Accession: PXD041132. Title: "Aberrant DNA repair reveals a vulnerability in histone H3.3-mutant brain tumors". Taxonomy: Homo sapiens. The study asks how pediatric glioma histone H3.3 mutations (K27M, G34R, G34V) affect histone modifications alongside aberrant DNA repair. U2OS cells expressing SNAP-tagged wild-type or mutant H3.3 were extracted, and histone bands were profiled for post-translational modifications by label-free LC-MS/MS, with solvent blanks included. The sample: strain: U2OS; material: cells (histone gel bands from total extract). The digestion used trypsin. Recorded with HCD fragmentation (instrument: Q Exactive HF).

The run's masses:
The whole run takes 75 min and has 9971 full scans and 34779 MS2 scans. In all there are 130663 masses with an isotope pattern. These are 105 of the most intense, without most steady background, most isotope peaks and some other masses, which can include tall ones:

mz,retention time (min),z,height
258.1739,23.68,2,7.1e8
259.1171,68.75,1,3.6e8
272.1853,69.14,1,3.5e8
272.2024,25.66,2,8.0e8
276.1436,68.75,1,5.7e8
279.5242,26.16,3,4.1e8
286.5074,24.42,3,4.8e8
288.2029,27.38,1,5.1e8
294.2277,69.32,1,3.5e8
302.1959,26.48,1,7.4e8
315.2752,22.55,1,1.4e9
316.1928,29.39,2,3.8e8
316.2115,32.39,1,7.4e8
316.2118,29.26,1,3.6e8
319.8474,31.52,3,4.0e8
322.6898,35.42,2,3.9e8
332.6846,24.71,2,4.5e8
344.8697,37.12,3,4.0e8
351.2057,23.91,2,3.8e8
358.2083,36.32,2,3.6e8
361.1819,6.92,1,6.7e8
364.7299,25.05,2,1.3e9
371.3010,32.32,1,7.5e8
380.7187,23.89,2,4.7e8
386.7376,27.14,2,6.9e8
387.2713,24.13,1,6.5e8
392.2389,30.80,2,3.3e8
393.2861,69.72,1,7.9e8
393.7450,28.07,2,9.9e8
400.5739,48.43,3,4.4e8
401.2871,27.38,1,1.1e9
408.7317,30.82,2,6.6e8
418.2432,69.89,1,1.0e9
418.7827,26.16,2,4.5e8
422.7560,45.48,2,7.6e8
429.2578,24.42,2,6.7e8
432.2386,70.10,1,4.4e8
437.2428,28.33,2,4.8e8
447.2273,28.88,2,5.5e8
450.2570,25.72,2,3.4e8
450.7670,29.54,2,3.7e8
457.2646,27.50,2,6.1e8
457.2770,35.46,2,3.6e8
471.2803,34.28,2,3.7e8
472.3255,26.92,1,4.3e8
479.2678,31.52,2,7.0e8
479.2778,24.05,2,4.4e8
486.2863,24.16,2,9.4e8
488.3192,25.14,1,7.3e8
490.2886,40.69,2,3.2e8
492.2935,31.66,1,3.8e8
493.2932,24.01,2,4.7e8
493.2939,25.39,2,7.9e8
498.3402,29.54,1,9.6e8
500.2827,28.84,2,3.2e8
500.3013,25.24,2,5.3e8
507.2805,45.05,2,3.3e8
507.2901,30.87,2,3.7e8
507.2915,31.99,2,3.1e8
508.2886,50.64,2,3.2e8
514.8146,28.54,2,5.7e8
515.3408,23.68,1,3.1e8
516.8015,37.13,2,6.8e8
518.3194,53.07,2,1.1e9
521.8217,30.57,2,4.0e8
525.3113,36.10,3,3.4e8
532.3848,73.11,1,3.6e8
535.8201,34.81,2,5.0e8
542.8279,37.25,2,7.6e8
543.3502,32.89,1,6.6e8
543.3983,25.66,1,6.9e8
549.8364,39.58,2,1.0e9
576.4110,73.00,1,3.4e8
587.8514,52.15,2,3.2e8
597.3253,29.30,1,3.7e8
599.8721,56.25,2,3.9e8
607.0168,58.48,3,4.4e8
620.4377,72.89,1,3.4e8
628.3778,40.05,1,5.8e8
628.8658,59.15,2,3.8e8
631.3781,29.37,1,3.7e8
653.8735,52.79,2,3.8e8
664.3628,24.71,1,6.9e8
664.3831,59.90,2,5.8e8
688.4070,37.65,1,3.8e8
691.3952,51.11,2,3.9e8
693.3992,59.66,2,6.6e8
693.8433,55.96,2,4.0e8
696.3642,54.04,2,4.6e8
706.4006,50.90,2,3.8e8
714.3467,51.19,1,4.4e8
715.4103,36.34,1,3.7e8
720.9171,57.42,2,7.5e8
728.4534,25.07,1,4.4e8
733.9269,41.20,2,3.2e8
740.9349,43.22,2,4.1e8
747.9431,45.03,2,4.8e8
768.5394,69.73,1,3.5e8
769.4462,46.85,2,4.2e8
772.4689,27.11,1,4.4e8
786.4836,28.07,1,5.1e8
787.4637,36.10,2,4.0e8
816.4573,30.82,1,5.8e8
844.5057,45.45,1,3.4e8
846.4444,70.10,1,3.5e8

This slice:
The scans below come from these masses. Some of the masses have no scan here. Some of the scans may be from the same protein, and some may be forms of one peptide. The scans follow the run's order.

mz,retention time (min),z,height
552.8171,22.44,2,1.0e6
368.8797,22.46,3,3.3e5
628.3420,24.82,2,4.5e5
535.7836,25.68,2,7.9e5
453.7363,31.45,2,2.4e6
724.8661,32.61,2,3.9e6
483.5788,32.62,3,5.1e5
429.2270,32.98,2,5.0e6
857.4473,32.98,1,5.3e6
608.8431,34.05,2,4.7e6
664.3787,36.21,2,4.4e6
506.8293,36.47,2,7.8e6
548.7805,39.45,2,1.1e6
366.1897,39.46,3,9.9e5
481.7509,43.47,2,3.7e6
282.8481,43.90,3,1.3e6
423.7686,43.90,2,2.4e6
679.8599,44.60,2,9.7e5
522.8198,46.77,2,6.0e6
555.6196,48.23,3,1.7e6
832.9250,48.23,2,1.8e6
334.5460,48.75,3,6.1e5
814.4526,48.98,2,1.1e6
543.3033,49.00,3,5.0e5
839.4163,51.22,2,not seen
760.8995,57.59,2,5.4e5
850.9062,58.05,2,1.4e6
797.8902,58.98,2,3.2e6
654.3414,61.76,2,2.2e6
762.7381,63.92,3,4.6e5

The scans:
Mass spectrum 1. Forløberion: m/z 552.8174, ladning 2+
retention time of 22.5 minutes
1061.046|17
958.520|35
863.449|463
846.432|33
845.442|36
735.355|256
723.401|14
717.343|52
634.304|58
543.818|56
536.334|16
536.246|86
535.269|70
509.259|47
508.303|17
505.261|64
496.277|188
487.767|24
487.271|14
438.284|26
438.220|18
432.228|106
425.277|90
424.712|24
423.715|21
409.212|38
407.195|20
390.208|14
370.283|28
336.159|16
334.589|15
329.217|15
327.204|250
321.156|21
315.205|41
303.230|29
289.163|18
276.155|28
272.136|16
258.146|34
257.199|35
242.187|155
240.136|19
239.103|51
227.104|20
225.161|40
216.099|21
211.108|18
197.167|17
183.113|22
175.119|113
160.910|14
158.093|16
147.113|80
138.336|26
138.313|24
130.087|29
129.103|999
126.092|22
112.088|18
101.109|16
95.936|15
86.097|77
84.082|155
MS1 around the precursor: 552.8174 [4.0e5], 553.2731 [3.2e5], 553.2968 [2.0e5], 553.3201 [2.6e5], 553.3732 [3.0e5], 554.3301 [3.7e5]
Fragment annotation:
mz,ion
147.11,y1 +K
276.16,y2 +E
505.26,y4 +TQ
634.30,y5 +E
735.36,y6 +T
863.45,y7 +K
432.23,y7++
496.28,y8++ +K
242.19,b2 +LK
370.28,b3 +K
958.52,b8
129.10,y1-H2O
130.09,y1-NH3
258.15,y2-H2O
717.34,y6-H2O
845.44,y7-H2O
846.43,y7-NH3
423.72,y7-NH3++
487.27,y8-H2O++
487.77,y8-NH3++
225.16,b2-NH3
543.82,parent-H2O++
257.20,internal KK
84.08,imm(K-NH3)
86.10,imm(L/I)
101.11,imm(K)
Best hit: LKKTETQEK
Confidence: very strong, 99%

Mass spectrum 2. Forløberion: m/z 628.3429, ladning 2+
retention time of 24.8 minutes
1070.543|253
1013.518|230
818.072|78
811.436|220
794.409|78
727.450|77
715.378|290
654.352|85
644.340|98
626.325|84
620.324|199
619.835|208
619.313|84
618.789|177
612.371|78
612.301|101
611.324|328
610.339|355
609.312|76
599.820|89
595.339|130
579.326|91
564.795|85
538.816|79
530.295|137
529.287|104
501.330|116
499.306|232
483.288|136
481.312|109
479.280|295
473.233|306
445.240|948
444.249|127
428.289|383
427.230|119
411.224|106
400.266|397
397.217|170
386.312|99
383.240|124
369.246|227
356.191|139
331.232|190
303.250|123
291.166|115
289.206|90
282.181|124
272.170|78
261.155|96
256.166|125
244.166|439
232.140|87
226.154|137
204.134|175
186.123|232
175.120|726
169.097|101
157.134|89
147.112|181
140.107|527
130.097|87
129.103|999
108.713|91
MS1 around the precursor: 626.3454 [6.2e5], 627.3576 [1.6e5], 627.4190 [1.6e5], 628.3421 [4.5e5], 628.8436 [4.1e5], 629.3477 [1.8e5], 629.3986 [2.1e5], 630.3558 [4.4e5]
Fragment annotation:
mz,ion
147.11,y1 +K
204.13,y2 +G
291.17,y3 +S
445.24,y5 +PG
644.34,y7 +AQ
715.38,y8 +A
1013.52,y10 +NK(+56.03)
1070.54,y11 +G
599.82,y12++ +K
186.12,b2 +GK
811.44,b8
129.10,y1-H2O
427.23,y5-H2O
626.33,y7-H2O
169.10,b2-NH3
794.41,b8-NH3
397.22,b8-H2O++
619.84,parent-NH3++
356.19,internal GNK(+56.03)
Best hit: GKGNK(+56.03)AAQPGSGK
Confidence: strong, 90%

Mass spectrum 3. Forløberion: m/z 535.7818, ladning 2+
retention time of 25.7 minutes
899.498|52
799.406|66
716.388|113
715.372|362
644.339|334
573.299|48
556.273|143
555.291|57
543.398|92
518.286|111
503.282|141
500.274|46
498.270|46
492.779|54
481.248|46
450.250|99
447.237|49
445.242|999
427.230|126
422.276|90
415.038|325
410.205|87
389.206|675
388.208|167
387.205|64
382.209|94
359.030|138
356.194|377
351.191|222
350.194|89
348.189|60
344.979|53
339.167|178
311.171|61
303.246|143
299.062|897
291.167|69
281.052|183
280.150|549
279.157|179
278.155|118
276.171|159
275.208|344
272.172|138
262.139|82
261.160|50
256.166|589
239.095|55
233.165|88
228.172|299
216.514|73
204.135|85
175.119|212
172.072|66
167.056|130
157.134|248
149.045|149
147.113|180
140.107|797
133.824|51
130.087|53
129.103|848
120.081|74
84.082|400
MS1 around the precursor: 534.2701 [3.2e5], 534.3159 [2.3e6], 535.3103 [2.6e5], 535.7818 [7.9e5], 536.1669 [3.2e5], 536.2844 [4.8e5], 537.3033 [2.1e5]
Compared with scan 2, this peptide measures about 185.12 Da lighter. The peaks in common include scan 2's y1, y2, y3, y5, y7 and y8.
Fragment annotation:
mz,ion
147.11,y1 +K
204.14,y2 +G
291.17,y3 +S
348.19,y4 +G
445.24,y5 +P
573.30,y6 +Q
644.34,y7 +A
715.37,y8 +A
899.50,y9 +K(+56.03)
450.25,y9++
172.07,b2 +GN
356.19,b3 +K(+56.03)
427.23,b4 +A
498.27,b5 +A
129.10,y1-H2O
130.09,y1-NH3
555.29,y6-H2O
556.27,y6-NH3
339.17,b3-NH3
410.21,b4-NH3
84.08,imm(K-NH3)
Best hit: GNK(+56.03)AAQPGSGK
Confidence: strong, 90%

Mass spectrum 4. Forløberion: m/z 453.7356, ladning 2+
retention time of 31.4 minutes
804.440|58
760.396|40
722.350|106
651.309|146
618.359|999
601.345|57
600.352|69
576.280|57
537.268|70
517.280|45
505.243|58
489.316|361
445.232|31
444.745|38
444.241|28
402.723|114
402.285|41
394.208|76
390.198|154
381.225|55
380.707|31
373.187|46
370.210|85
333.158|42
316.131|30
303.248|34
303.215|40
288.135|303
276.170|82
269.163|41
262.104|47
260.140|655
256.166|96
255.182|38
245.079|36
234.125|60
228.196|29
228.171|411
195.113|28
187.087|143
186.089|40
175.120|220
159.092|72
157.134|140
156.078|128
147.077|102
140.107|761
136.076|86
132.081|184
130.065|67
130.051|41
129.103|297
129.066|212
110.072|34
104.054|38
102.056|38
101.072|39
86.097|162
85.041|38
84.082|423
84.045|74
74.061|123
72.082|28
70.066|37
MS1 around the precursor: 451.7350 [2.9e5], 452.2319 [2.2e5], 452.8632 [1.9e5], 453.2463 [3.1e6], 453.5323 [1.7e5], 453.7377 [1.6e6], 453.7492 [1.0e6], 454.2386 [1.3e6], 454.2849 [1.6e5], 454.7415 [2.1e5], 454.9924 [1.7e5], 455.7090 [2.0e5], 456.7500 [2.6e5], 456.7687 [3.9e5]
Fragment annotation:
mz,ion
147.08,y1 +Q
262.10,y2 +D
390.20,y3 +K
537.27,y4 +F
651.31,y5 +N
722.35,y6 +A
256.17,b2 +K(+56.03)A
370.21,b3 +N
517.28,b4 +F
760.40,b6 +KD
380.71,b6++
129.07,y1-H2O
130.05,y1-NH3
245.08,y2-NH3
157.13,a1
228.17,a2
445.23,parent-NH3++
84.05,imm(Q-NH3)
84.08,imm(K-NH3)
101.07,imm(Q)
Best hit: K(+56.03)ANFKDQ
Confidence: strong, 90%

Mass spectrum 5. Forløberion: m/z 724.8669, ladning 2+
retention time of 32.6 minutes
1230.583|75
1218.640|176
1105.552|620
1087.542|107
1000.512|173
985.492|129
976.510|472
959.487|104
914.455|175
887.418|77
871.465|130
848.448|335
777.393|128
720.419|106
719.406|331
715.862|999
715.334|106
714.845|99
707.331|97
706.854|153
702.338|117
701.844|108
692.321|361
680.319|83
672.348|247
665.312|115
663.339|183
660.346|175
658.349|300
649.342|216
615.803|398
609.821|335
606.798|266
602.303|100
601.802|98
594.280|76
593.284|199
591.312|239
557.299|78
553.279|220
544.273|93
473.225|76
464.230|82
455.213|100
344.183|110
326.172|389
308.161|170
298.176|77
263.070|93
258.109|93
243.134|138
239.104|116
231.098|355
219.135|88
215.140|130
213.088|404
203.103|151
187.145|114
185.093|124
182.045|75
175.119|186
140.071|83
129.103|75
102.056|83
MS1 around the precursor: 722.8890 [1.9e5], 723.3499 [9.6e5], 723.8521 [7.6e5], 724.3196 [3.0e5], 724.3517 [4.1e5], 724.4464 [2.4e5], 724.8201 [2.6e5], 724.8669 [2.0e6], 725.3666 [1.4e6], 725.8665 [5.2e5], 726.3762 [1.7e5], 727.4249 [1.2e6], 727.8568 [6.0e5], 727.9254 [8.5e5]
Fragment annotation:
mz,ion
219.14,y2 +IS
591.31,y5 +RSE
719.41,y6 +K
848.45,y7 +E
976.51,y8 +Q
1105.55,y9 +E
553.28,y9++
1218.64,y10 +I
609.82,y10++
660.35,y11++ +T
231.10,b2 +ET
344.18,b3 +I
473.23,b4 +E
615.80,b10++
672.35,b11++ +I
959.49,y8-NH3
1087.54,y9-H2O
544.27,y9-H2O++
213.09,b2-H2O
326.17,b3-H2O
455.21,b4-H2O
606.80,b10-H2O++
663.34,b11-H2O++
102.06,a1
203.10,a2
715.86,parent-H2O++
187.15,internal TI-CO
215.14,internal TI
243.13,internal IE
258.11,internal EQ
Best hit: ETIEQEKRSEIS
Confidence: very strong, 99%

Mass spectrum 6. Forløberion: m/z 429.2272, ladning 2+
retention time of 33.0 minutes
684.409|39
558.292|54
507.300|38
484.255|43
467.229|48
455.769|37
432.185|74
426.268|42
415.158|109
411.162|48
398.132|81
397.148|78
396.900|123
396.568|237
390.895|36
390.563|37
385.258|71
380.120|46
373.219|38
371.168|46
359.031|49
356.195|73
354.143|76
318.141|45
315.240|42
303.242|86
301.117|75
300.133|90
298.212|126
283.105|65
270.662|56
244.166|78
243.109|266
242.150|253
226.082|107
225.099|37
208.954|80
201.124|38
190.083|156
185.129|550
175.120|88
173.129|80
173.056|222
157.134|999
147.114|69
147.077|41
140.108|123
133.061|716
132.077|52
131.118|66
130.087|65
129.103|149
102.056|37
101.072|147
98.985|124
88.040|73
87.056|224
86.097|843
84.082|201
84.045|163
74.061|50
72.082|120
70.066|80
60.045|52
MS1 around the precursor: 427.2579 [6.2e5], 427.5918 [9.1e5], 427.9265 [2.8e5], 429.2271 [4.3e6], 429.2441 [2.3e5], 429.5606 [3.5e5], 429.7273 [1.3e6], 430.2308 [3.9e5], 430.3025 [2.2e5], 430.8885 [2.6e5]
Fragment annotation:
mz,ion
133.06,y1 +N
190.08,y2 +G
318.14,y3 +Q
432.19,y4 +N
185.13,b2 +AI
298.21,b3 +L
426.27,b4 +Q
173.06,y2-NH3
300.13,y3-H2O
301.12,y3-NH3
415.16,y4-NH3
157.13,a2
242.15,internal LQ
243.11,internal QN
356.20,internal LQN
371.17,internal QNQ
484.26,internal LQNQ
84.05,imm(Q-NH3)
86.10,imm(L/I)
87.06,imm(N)
101.07,imm(Q)
Best hit: AILQNQGN
Confidence: very strong, 99%

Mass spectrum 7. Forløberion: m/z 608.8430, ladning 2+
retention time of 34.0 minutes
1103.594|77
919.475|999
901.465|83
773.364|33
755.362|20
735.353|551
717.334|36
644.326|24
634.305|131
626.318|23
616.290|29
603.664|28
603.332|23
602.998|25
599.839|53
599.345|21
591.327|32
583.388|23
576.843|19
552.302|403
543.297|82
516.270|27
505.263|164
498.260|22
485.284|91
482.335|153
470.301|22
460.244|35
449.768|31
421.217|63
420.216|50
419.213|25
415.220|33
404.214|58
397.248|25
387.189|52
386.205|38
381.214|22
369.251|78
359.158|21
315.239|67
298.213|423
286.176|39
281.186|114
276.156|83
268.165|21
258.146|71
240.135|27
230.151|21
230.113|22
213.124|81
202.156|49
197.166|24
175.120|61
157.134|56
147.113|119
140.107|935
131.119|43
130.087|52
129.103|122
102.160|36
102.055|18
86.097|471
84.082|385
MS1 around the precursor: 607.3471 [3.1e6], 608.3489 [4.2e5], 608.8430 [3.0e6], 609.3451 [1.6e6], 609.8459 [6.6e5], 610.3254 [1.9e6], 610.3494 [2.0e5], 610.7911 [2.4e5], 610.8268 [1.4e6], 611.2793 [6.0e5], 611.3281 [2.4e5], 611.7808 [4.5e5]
Relative to scan 1, this peptide measures about 112.05 Da heavier. Shared peaks include scan 1's y1, y2, y4, y5 and y6. Shifted by that mass, divided by the ion's charge: scan 1's b3 to 482.34, y8++ to 552.30.
Fragment annotation:
mz,ion
147.11,y1 +K
276.16,y2 +E
404.21,y3 +Q
505.26,y4 +T
634.31,y5 +E
735.35,y6 +T
919.48,y7 +K(+56.03)
460.24,y7++
1103.59,y8 +K(+56.03)
552.30,y8++
298.21,b2 +LK(+56.03)
482.34,b3 +K(+56.03)
583.39,b4 +T
129.10,y1-H2O
130.09,y1-NH3
258.15,y2-H2O
386.21,y3-H2O
387.19,y3-NH3
616.29,y5-H2O
901.47,y7-H2O
543.30,y8-H2O++
281.19,b2-NH3
599.84,parent-H2O++
230.11,internal TQ
268.17,internal K(+56.03)T-H2O
286.18,internal K(+56.03)T
359.16,internal ETQ
369.25,internal K(+56.03)K(+56.03)
415.22,internal K(+56.03)TE
470.30,internal K(+56.03)K(+56.03)T
516.27,internal K(+56.03)TET
599.35,internal K(+56.03)K(+56.03)TE
84.08,imm(K-NH3)
86.10,imm(L/I)
102.06,imm(E)
Best hit: LK(+56.03)K(+56.03)TETQEK
Confidence: strong, 90%

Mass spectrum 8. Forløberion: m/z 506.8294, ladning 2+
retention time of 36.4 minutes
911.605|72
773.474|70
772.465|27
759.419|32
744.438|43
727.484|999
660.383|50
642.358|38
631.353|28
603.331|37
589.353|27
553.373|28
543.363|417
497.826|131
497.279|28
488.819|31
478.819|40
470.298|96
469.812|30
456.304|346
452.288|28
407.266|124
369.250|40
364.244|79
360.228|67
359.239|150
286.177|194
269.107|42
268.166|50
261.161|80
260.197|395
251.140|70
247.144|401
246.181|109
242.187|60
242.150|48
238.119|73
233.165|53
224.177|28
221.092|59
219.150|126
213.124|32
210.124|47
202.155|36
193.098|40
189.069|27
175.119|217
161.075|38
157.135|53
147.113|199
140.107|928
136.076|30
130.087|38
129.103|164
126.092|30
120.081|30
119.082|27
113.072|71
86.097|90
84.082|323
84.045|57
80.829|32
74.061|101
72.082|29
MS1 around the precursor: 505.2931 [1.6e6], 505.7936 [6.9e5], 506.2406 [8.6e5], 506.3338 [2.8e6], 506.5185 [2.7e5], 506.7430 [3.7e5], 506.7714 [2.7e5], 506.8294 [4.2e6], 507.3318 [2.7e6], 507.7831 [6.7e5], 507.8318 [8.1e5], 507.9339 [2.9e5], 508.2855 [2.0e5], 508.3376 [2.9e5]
Fragment annotation: -
Best hit: unidentified

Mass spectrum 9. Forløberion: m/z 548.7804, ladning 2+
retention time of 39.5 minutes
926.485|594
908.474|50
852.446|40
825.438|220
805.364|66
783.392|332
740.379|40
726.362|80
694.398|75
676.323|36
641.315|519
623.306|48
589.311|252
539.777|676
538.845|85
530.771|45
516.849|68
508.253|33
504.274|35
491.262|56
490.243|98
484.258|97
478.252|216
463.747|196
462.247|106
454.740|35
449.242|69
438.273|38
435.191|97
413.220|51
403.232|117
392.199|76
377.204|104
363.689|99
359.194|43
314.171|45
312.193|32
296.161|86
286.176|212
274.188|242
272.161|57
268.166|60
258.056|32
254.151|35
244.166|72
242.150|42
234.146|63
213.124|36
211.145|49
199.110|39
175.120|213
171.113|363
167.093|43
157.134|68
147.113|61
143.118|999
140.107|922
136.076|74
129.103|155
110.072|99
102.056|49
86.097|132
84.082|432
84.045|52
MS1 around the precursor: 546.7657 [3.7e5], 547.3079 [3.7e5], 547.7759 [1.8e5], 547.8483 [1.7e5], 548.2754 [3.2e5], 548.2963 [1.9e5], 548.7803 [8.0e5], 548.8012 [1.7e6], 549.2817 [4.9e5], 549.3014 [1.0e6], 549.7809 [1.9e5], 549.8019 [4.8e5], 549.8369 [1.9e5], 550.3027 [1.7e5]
Fragment annotation:
mz,ion
175.12,y1 +R
274.19,y2 +V
403.23,y3 +E
589.31,y4 +W
363.69,y5++ +H
783.39,y6 +G
392.20,y6++
484.26,y7++ +K(+56.03)
314.17,b2 +EK(+56.03)
508.25,b4 +GH
296.16,b2-H2O
490.24,b4-H2O
676.32,b5-H2O
805.36,b6-H2O
102.06,a1
286.18,a2
539.78,parent-H2O++
84.05,imm(E-H2O)
110.07,imm(H)
Best hit: EK(+56.03)GHWEVR
Confidence: strong, 90%

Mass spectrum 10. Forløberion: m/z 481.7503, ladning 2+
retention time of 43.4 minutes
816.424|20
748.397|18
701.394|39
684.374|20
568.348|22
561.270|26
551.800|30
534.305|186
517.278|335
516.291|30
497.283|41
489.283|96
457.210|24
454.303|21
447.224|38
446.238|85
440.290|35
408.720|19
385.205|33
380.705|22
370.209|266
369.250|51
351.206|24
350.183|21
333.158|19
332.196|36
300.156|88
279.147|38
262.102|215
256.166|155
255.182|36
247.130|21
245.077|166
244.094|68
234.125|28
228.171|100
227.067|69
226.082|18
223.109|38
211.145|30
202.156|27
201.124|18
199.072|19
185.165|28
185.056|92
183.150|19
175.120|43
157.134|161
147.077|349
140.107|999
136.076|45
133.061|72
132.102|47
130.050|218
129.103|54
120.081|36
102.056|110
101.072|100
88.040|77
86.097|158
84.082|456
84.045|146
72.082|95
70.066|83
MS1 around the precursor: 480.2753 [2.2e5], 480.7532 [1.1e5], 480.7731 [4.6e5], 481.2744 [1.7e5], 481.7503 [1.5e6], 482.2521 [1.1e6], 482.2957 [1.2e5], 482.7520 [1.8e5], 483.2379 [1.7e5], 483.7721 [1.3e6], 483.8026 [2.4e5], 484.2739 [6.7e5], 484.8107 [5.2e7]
Against scan 4, this peptide measures about 56.03 Da heavier. Shared peaks include that scan's b2, b3, b4, y1 and y2. Shifted by that mass, divided by the ion's charge: scan 4's b6 to 816.42, b6++ to 408.72.
Fragment annotation:
mz,ion
147.08,y1 +Q
262.10,y2 +D
256.17,b2 +K(+56.03)A
370.21,b3 +N
517.28,b4 +F
701.39,b5 +K(+56.03)
351.21,b5++
816.42,b6 +D
408.72,b6++
130.05,y1-NH3
244.09,y2-H2O
245.08,y2-NH3
684.37,b5-NH3
157.13,a1
228.17,a2
489.28,a4
333.16,internal ANF
446.24,internal NFK(+56.03)
447.22,internal FK(+56.03)D
561.27,internal NFK(+56.03)D
84.05,imm(Q-NH3)
88.04,imm(D)
101.07,imm(Q)
120.08,imm(F)
Best hit: K(+56.03)ANFK(+56.03)DQ
Confidence: moderate, 75%
Runners-up: (+56.03)-KANFK(+56.03)DQ, very weak, 5%
The fragments leave the site open.

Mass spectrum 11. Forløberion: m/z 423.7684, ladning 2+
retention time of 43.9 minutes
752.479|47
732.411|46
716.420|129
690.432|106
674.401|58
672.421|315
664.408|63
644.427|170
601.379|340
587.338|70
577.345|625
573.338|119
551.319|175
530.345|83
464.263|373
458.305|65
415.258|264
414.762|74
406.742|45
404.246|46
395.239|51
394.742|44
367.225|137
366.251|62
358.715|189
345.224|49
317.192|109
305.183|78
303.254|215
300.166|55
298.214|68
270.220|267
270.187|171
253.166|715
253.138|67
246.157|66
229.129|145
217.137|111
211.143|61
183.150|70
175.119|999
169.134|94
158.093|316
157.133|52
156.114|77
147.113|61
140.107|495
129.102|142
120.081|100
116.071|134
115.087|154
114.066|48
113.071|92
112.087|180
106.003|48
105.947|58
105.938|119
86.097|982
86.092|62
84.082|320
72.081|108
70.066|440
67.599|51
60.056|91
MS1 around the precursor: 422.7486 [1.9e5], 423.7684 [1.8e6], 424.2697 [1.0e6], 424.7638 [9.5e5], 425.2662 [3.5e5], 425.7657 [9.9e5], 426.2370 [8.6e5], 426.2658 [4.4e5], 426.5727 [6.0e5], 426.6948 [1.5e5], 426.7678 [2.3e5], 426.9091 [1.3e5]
Fragment annotation:
mz,ion
175.12,y1 +R
246.16,y2 +A
317.19,y3 +A
464.26,y4 +F
577.35,y5 +I
367.23,y6++ +R
270.19,b2 +LR
530.35,b4 +IF
601.38,b5 +A
672.42,b6 +A
158.09,y1-NH3
229.13,y2-NH3
300.17,y3-NH3
716.42,y6-NH3
358.72,y6-NH3++
253.17,b2-NH3
366.25,b3-NH3
644.43,a6
414.76,parent-H2O++
415.26,parent-NH3++
86.10,imm(L/I)
112.09,imm(R-NH3)
120.08,imm(F)
Best hit: LRIFAAR
Confidence: very strong, 99%

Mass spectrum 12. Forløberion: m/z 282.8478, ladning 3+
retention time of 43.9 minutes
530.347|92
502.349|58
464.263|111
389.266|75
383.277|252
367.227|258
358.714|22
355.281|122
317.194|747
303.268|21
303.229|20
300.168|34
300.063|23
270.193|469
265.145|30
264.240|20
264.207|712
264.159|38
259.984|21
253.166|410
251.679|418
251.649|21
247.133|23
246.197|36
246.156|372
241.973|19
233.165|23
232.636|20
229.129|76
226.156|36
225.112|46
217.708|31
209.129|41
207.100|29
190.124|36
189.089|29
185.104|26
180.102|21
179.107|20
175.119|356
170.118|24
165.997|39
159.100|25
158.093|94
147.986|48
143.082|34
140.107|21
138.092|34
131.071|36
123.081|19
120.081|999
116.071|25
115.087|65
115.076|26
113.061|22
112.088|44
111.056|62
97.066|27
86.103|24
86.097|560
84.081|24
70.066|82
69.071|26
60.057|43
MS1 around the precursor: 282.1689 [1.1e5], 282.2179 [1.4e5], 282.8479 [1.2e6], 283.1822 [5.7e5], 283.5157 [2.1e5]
The same neutral mass as scan 11, at another charge and at about the same time. The peaks in common include scan 11's b2, b4, y1, y2, y3, y4 and y6++.
Fragment annotation:
mz,ion
175.12,y1 +R
246.16,y2 +A
317.19,y3 +A
159.10,y3++
464.26,y4 +F
232.64,y4++
367.23,y6++ +RI
270.19,b2 +LR
383.28,b3 +I
530.35,b4 +F
158.09,y1-NH3
229.13,y2-NH3
300.17,y3-NH3
358.71,y6-NH3++
253.17,b2-NH3
355.28,a3
502.35,a4
115.09,internal AA-CO
143.08,internal AA
86.10,imm(L/I)
112.09,imm(R-NH3)
120.08,imm(F)
Best hit: LRIFAAR
Confidence: very strong, 99%

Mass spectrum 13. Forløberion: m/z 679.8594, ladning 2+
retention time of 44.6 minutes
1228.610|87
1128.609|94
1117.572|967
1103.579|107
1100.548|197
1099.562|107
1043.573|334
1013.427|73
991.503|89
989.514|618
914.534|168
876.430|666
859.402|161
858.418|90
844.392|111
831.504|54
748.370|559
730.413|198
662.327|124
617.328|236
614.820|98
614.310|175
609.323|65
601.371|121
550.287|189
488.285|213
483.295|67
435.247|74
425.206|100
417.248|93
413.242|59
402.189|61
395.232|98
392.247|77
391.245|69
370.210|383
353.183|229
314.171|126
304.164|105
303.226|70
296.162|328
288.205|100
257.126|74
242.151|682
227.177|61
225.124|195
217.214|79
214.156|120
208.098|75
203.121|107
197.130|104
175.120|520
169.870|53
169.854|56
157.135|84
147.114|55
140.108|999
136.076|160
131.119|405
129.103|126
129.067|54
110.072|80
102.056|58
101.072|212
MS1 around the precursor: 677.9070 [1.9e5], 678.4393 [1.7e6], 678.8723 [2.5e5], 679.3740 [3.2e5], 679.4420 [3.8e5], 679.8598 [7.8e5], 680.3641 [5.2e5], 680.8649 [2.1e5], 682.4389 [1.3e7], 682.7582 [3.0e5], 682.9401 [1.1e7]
Fragment annotation:
mz,ion
175.12,y1 +R
304.16,y2 +E
488.29,y3 +K(+56.03)
617.33,y4 +E
748.37,y5 +M
876.43,y6 +Q
989.51,y7 +L
1117.57,y8 +Q
242.15,b2 +LQ
370.21,b3 +Q
483.30,b4 +L
858.42,y6-H2O
859.40,y6-NH3
1099.56,y8-H2O
1100.55,y8-NH3
550.29,y8-H2O++
1228.61,y9-NH3
614.31,y9-H2O++
225.12,b2-NH3
353.18,b3-NH3
214.16,a2
257.13,internal QQ
296.16,internal EK(+56.03)-H2O
314.17,internal EK(+56.03)
101.07,imm(Q)
102.06,imm(E)
Best hit: LQQLQMEK(+56.03)ER
Confidence: strong, 90%

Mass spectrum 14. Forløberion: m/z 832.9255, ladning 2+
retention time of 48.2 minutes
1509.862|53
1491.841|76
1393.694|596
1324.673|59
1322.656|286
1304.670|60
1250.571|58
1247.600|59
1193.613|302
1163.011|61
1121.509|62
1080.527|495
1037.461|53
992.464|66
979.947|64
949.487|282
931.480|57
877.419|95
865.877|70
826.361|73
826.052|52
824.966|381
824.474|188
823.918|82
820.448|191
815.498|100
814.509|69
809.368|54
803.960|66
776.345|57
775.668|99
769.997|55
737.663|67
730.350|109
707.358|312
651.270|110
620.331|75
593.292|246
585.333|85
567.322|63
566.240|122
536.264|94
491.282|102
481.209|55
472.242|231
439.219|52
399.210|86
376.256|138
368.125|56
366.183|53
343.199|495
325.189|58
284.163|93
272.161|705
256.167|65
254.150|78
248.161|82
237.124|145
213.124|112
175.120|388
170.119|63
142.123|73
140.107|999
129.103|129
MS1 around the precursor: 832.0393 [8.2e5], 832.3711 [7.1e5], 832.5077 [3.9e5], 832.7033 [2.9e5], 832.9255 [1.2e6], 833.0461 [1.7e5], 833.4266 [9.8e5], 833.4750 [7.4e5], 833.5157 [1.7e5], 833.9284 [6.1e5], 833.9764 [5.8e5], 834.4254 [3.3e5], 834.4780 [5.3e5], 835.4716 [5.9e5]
Fragment annotation:
mz,ion
248.16,y2 +TK
376.26,y3 +K
491.28,y4 +D
620.33,y5 +E
707.36,y6 +S
820.45,y7 +I
949.49,y8 +E
1080.53,y9 +M
1193.61,y10 +L
1322.66,y11 +E
1393.69,y12 +A
272.16,b2 +SK(+56.03)
343.20,b3 +A
472.24,b4 +E
129.10,y1-H2O
931.48,y8-H2O
254.15,b2-H2O
325.19,b3-H2O
823.92,parent-H2O++
256.17,internal K(+56.03)A
Best hit: SK(+56.03)AELMEISEDKTK
Confidence: strong, 90%

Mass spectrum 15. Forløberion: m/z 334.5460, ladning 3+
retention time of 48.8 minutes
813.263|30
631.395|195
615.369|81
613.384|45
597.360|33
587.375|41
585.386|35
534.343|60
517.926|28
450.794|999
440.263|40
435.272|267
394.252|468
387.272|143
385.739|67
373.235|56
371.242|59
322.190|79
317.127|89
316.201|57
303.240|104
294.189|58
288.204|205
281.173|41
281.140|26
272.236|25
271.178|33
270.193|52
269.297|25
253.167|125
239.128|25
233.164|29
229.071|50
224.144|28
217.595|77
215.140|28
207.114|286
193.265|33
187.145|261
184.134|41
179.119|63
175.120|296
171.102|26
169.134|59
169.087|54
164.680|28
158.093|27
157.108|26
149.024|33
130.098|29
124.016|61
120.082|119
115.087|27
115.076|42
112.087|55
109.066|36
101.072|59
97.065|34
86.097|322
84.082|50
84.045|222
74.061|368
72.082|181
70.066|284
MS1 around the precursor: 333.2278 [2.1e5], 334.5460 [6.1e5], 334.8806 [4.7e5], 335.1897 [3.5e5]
Fragment annotation:
mz,ion
175.12,y1 +R
288.20,y2 +L
387.27,y3 +V
534.34,y4 +F
631.40,y5 +P
316.20,y5++
394.25,y6++ +R
450.79,y7++ +L
215.14,b2 +TL
371.24,b3 +R
615.37,b5 +PF
157.11,y1-H2O
158.09,y1-NH3
270.19,y2-H2O
271.18,y2-NH3
385.74,y6-NH3++
74.06,a1
187.15,a2
70.07,imm(P)
72.08,imm(V)
86.10,imm(L/I)
112.09,imm(R-NH3)
120.08,imm(F)
Best hit: TLRPFVLR
Confidence: very strong, 99%

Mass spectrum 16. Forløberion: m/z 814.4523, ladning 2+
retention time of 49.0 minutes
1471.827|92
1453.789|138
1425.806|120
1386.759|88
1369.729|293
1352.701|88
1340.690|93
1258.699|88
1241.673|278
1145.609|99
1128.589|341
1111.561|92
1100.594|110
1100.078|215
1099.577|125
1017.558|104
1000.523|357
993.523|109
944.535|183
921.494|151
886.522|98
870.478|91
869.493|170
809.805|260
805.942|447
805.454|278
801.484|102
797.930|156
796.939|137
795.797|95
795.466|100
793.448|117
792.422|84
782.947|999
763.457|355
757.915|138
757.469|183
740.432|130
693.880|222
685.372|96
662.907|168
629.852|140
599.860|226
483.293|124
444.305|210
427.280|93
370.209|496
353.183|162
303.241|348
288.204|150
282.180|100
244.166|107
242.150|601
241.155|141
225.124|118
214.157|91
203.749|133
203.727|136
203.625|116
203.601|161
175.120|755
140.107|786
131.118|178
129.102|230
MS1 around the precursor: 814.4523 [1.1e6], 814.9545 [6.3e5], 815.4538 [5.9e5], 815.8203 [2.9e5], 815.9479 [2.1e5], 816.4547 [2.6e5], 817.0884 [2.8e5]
Relative to scan 13, the neutral mass is about 269.19 Da heavier. The peaks in common include scan 13's b2, b3, b4 and y1. Shifted by that mass: scan 13's y3 to 757.47 (y5 here), y4 to 886.52 (y6 here), y5 to 1017.56 (y7 here), y6 to 1145.61 (y8 here), y7 to 1258.70 (y9 here).
Fragment annotation:
mz,ion
175.12,y1 +R
288.20,y2 +L
444.31,y3 +R
757.47,y5 +K(+56.03)E
886.52,y6 +E
1017.56,y7 +M
1145.61,y8 +Q
1258.70,y9 +L
629.85,y9++
1386.76,y10 +Q
693.88,y10++
757.92,y11++ +Q
242.15,b2 +LQ
370.21,b3 +Q
483.29,b4 +L
1340.69,b10
1453.79,b11 +L
427.28,y3-NH3
740.43,y5-NH3
869.49,y6-NH3
1000.52,y7-NH3
1128.59,y8-NH3
1241.67,y9-NH3
1369.73,y10-NH3
685.37,y10-NH3++
225.12,b2-NH3
353.18,b3-NH3
214.16,a2
805.45,parent-H2O++
805.94,parent-NH3++
Best hit: LQQLQMEK(+56.03)ERLR
Confidence: strong, 90%

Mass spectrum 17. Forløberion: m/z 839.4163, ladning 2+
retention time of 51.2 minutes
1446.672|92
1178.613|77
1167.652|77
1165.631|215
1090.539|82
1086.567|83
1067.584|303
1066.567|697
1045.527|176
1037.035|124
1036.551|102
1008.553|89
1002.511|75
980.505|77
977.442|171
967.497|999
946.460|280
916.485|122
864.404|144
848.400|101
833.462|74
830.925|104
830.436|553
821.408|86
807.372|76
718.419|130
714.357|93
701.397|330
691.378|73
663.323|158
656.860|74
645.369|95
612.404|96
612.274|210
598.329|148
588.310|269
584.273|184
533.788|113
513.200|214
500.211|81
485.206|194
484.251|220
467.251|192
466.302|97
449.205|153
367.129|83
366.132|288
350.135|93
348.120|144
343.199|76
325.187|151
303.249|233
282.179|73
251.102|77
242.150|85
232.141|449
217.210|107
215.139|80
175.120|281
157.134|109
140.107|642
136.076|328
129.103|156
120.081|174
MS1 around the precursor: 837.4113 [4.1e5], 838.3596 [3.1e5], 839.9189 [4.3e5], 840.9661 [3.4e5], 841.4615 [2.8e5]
Fragment annotation:
mz,ion
175.12,y1 +R
232.14,y2 +G
588.31,y5 +GK(+56.03)D
701.40,y6 +I
830.44,y7 +E
967.50,y8 +H
484.25,y8++
1066.57,y9 +V
533.79,y9++
1165.63,y10 +V
656.86,y11++ +F
714.36,y12++ +D
251.10,b2 +YS
366.13,b3 +D
513.20,b4 +F
612.27,b5 +V
848.40,b7 +VH
977.44,b8 +E
1090.54,b9 +I
1446.67,b12 +GK(+56.03)D
348.12,b3-H2O
485.21,a4
584.27,a5
242.15,internal GK(+56.03)
350.14,internal SDF
449.21,internal SDFV
120.08,imm(F)
136.08,imm(Y)
Best hit: YSDFVVHEIGK(+56.03)DGR
Confidence: strong, 90%

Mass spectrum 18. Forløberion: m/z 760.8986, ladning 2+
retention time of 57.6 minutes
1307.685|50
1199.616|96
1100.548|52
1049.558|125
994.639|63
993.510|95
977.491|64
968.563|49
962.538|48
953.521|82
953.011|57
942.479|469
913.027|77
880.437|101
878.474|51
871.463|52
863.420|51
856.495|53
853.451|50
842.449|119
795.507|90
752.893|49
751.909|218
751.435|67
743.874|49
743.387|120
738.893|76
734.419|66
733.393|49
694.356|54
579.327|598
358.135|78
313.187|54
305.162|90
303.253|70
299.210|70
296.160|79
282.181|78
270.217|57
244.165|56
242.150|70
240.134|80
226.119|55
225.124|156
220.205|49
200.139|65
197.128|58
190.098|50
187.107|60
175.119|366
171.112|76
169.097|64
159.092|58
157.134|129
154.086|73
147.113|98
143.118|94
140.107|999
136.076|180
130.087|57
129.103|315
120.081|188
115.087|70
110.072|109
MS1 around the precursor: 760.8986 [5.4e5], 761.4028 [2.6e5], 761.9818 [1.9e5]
Fragment annotation:
mz,ion
175.12,y1 +R
579.33,y5
694.36,y6 +D
880.44,y7 +W
993.51,y8 +L
1307.69,y11 +SNL
942.48,b8
1100.55,b10 +TG
1199.62,b11 +V
305.16,y2-NH3
120.08,imm(F)
159.09,imm(W)
Best hit: GRSNLLWDTGVFR
Confidence: strong, 90%

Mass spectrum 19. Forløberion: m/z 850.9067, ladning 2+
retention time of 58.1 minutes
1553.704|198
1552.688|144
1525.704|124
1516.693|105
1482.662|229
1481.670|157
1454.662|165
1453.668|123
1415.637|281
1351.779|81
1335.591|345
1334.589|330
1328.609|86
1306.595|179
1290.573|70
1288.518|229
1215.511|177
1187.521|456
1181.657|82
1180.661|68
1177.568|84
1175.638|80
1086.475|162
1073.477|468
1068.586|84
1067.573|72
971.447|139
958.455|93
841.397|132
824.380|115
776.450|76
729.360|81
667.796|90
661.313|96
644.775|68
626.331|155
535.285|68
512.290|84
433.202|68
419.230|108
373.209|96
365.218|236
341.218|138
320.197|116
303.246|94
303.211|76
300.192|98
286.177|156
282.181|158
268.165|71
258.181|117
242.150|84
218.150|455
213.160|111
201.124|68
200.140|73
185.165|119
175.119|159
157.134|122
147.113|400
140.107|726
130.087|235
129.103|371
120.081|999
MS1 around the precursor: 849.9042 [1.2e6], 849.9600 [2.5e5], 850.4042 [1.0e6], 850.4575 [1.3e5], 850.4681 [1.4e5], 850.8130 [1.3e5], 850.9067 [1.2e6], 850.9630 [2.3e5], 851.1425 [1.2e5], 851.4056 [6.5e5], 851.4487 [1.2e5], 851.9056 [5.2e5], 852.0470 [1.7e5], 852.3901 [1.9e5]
Fragment annotation:
mz,ion
175.12,y1 +R
433.20,y3 +EE
661.31,y5 +LD
824.38,y6 +Y
971.45,y7 +F
1086.48,y8 +D
1215.51,y9 +E
1328.61,y10 +L
1415.64,y11 +S
1516.69,y12 +T
286.18,b2 +K(+56.03)T
373.21,b3 +S
268.17,b2-H2O
157.13,a1
258.18,a2
120.08,imm(F)
Best hit: K(+56.03)TSLEDFYLDEER
Confidence: strong, 85%

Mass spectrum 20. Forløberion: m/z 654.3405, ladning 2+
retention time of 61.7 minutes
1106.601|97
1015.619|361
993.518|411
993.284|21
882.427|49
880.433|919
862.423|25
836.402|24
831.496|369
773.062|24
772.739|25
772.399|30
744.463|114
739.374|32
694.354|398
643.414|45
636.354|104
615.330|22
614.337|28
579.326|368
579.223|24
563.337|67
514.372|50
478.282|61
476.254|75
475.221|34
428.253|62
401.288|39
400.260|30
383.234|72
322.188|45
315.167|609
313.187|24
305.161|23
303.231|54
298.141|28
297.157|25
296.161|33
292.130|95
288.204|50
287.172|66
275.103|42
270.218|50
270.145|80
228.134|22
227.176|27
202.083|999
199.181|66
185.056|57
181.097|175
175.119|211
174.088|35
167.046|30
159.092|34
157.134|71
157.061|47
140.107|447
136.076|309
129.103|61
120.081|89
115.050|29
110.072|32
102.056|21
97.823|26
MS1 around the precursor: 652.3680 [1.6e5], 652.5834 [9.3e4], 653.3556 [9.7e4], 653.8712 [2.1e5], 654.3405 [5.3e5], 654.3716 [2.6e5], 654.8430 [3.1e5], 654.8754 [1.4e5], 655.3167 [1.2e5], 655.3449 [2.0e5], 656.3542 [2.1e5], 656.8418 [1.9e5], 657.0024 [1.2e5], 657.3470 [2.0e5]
Relative to scan 18, this peptide measures about 213.12 Da lighter. Recurring here: that scan's y1, y5, y6, y7 and y8.
Fragment annotation:
mz,ion
175.12,y1 +R
322.19,y2 +F
478.28,y4 +GV
579.33,y5 +T
694.35,y6 +D
880.43,y7 +W
993.52,y8 +L
1106.60,y9 +L
202.08,b2 +SN
315.17,b3 +L
428.25,b4 +L
614.34,b5 +W
305.16,y2-NH3
862.42,y7-H2O
185.06,b2-NH3
297.16,b3-H2O
298.14,b3-NH3
174.09,a2
287.17,a3
199.18,internal LL-CO
227.18,internal LL
228.13,internal NL
120.08,imm(F)
159.09,imm(W)
Best hit: SNLLWDTGVFR
Confidence: very strong, 99%

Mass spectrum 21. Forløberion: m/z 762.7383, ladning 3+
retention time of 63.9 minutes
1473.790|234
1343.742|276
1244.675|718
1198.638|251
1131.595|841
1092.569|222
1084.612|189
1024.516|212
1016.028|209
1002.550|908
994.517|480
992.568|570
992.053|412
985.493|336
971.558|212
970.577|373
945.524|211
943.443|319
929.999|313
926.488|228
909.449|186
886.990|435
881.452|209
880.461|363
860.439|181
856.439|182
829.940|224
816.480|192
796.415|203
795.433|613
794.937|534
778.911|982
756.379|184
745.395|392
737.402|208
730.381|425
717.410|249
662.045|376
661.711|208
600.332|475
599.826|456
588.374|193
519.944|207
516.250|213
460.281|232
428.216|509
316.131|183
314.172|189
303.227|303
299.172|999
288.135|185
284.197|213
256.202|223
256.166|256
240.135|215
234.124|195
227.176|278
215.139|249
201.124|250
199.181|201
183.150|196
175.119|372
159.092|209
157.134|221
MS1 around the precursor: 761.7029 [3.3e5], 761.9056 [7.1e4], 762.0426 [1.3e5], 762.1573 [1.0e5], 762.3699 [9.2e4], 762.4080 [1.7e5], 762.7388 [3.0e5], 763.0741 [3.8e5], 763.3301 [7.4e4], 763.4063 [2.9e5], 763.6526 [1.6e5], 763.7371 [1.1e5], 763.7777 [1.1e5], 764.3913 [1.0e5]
Fragment annotation:
mz,ion
460.28,y4
588.37,y5 +K
717.41,y6 +E
816.48,y7 +V
945.52,y8 +E
1002.55,y9 +G
1131.60,y10 +E
1244.68,y11 +L
1343.74,y12 +V
829.94,y14++ +WE
880.46,y15++ +T
930.00,y16++ +V
994.52,y17++ +E
299.17,b2 +NK(+56.03)
428.22,b3 +E
943.44,b7
1024.52,b8-H2O
314.17,internal EAL
516.25,internal EVTW
159.09,imm(W)
Best hit: NK(+56.03)EVTWEVLEGEVEKEALK
Confidence: strong, 90%

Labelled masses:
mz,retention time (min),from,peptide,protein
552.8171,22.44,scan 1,LKKTETQEK,TMSB10 (or a close relative)
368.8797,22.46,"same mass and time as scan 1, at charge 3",LKKTETQEK,TMSB10 (or a close relative)
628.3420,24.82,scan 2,GKGNK(+56.03)AAQPGSGK,SSB
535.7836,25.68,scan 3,GNK(+56.03)AAQPGSGK,SSB
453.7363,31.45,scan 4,K(+56.03)ANFKDQ,ECHS1
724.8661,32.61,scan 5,ETIEQEKRSEIS,TMSB10
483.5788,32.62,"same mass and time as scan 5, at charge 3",ETIEQEKRSEIS,TMSB10
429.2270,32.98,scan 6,AILQNQGN,APOBEC3B (or a close relative)
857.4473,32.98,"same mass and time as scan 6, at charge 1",AILQNQGN,APOBEC3B (or a close relative)
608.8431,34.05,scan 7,LK(+56.03)K(+56.03)TETQEK,TMSB10 (or a close relative)
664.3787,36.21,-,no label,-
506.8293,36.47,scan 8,no label,-
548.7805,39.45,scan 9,EK(+56.03)GHWEVR,ISY1
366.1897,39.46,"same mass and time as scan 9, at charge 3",EK(+56.03)GHWEVR,ISY1
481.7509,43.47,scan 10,K(+56.03)ANFK(+56.03)DQ (uncertain),"ECHS1, if the peptide is right"
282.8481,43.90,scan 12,LRIFAAR,APOBEC3B (or a close relative)
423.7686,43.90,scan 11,LRIFAAR,APOBEC3B (or a close relative)
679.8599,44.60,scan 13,LQQLQMEK(+56.03)ER,YAP1
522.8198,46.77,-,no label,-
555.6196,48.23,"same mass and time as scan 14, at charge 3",SK(+56.03)AELMEISEDKTK,SSB
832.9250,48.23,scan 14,SK(+56.03)AELMEISEDKTK,SSB
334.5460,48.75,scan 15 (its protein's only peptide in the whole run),TLRPFVLR,PLSCR4 (rests on one peptide)
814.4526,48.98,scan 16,LQQLQMEK(+56.03)ERLR,YAP1
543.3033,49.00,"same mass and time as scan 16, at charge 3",LQQLQMEK(+56.03)ERLR,YAP1
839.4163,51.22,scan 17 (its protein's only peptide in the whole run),YSDFVVHEIGK(+56.03)DGR,PUS7 (rests on one peptide)
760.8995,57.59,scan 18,GRSNLLWDTGVFR,APOBEC3B (or a close relative)
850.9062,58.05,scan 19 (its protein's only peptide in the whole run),K(+56.03)TSLEDFYLDEER,"SERPINF1 of Bos taurus, a contaminant (rests on one peptide)"
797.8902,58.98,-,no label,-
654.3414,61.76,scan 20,SNLLWDTGVFR,APOBEC3B (or a close relative)
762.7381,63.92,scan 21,NK(+56.03)EVTWEVLEGEVEKEALK,SSB

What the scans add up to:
- Scans 1, 5 and 7: 2 peptides of Thymosin beta-10 (TMSB10, P63313). These scans cover residues 18-26 and 33-44 of its 44 residues. 1 of the peptides could also come from a close relative.
- Scans 2, 3, 14 and 21: 4 peptides of Lupus La protein (SSB, P05455). These scans cover residues 75-88, 298-316 and 340-352 of its 408 residues.
- Scans 6, 11, 12, 18 and 20: 4 peptides of DNA dC->dU-editing enzyme APOBEC-3B (APOBEC3B, Q9UH17). These scans cover residues 44-56, 305-311 and 375-382 of its 382 residues. Each could also come from a close relative.
- Scans 13 and 16: 2 peptides of Transcriptional coactivator YAP1 (YAP1, P46937). These scans cover residues 308-319 of its 504 residues.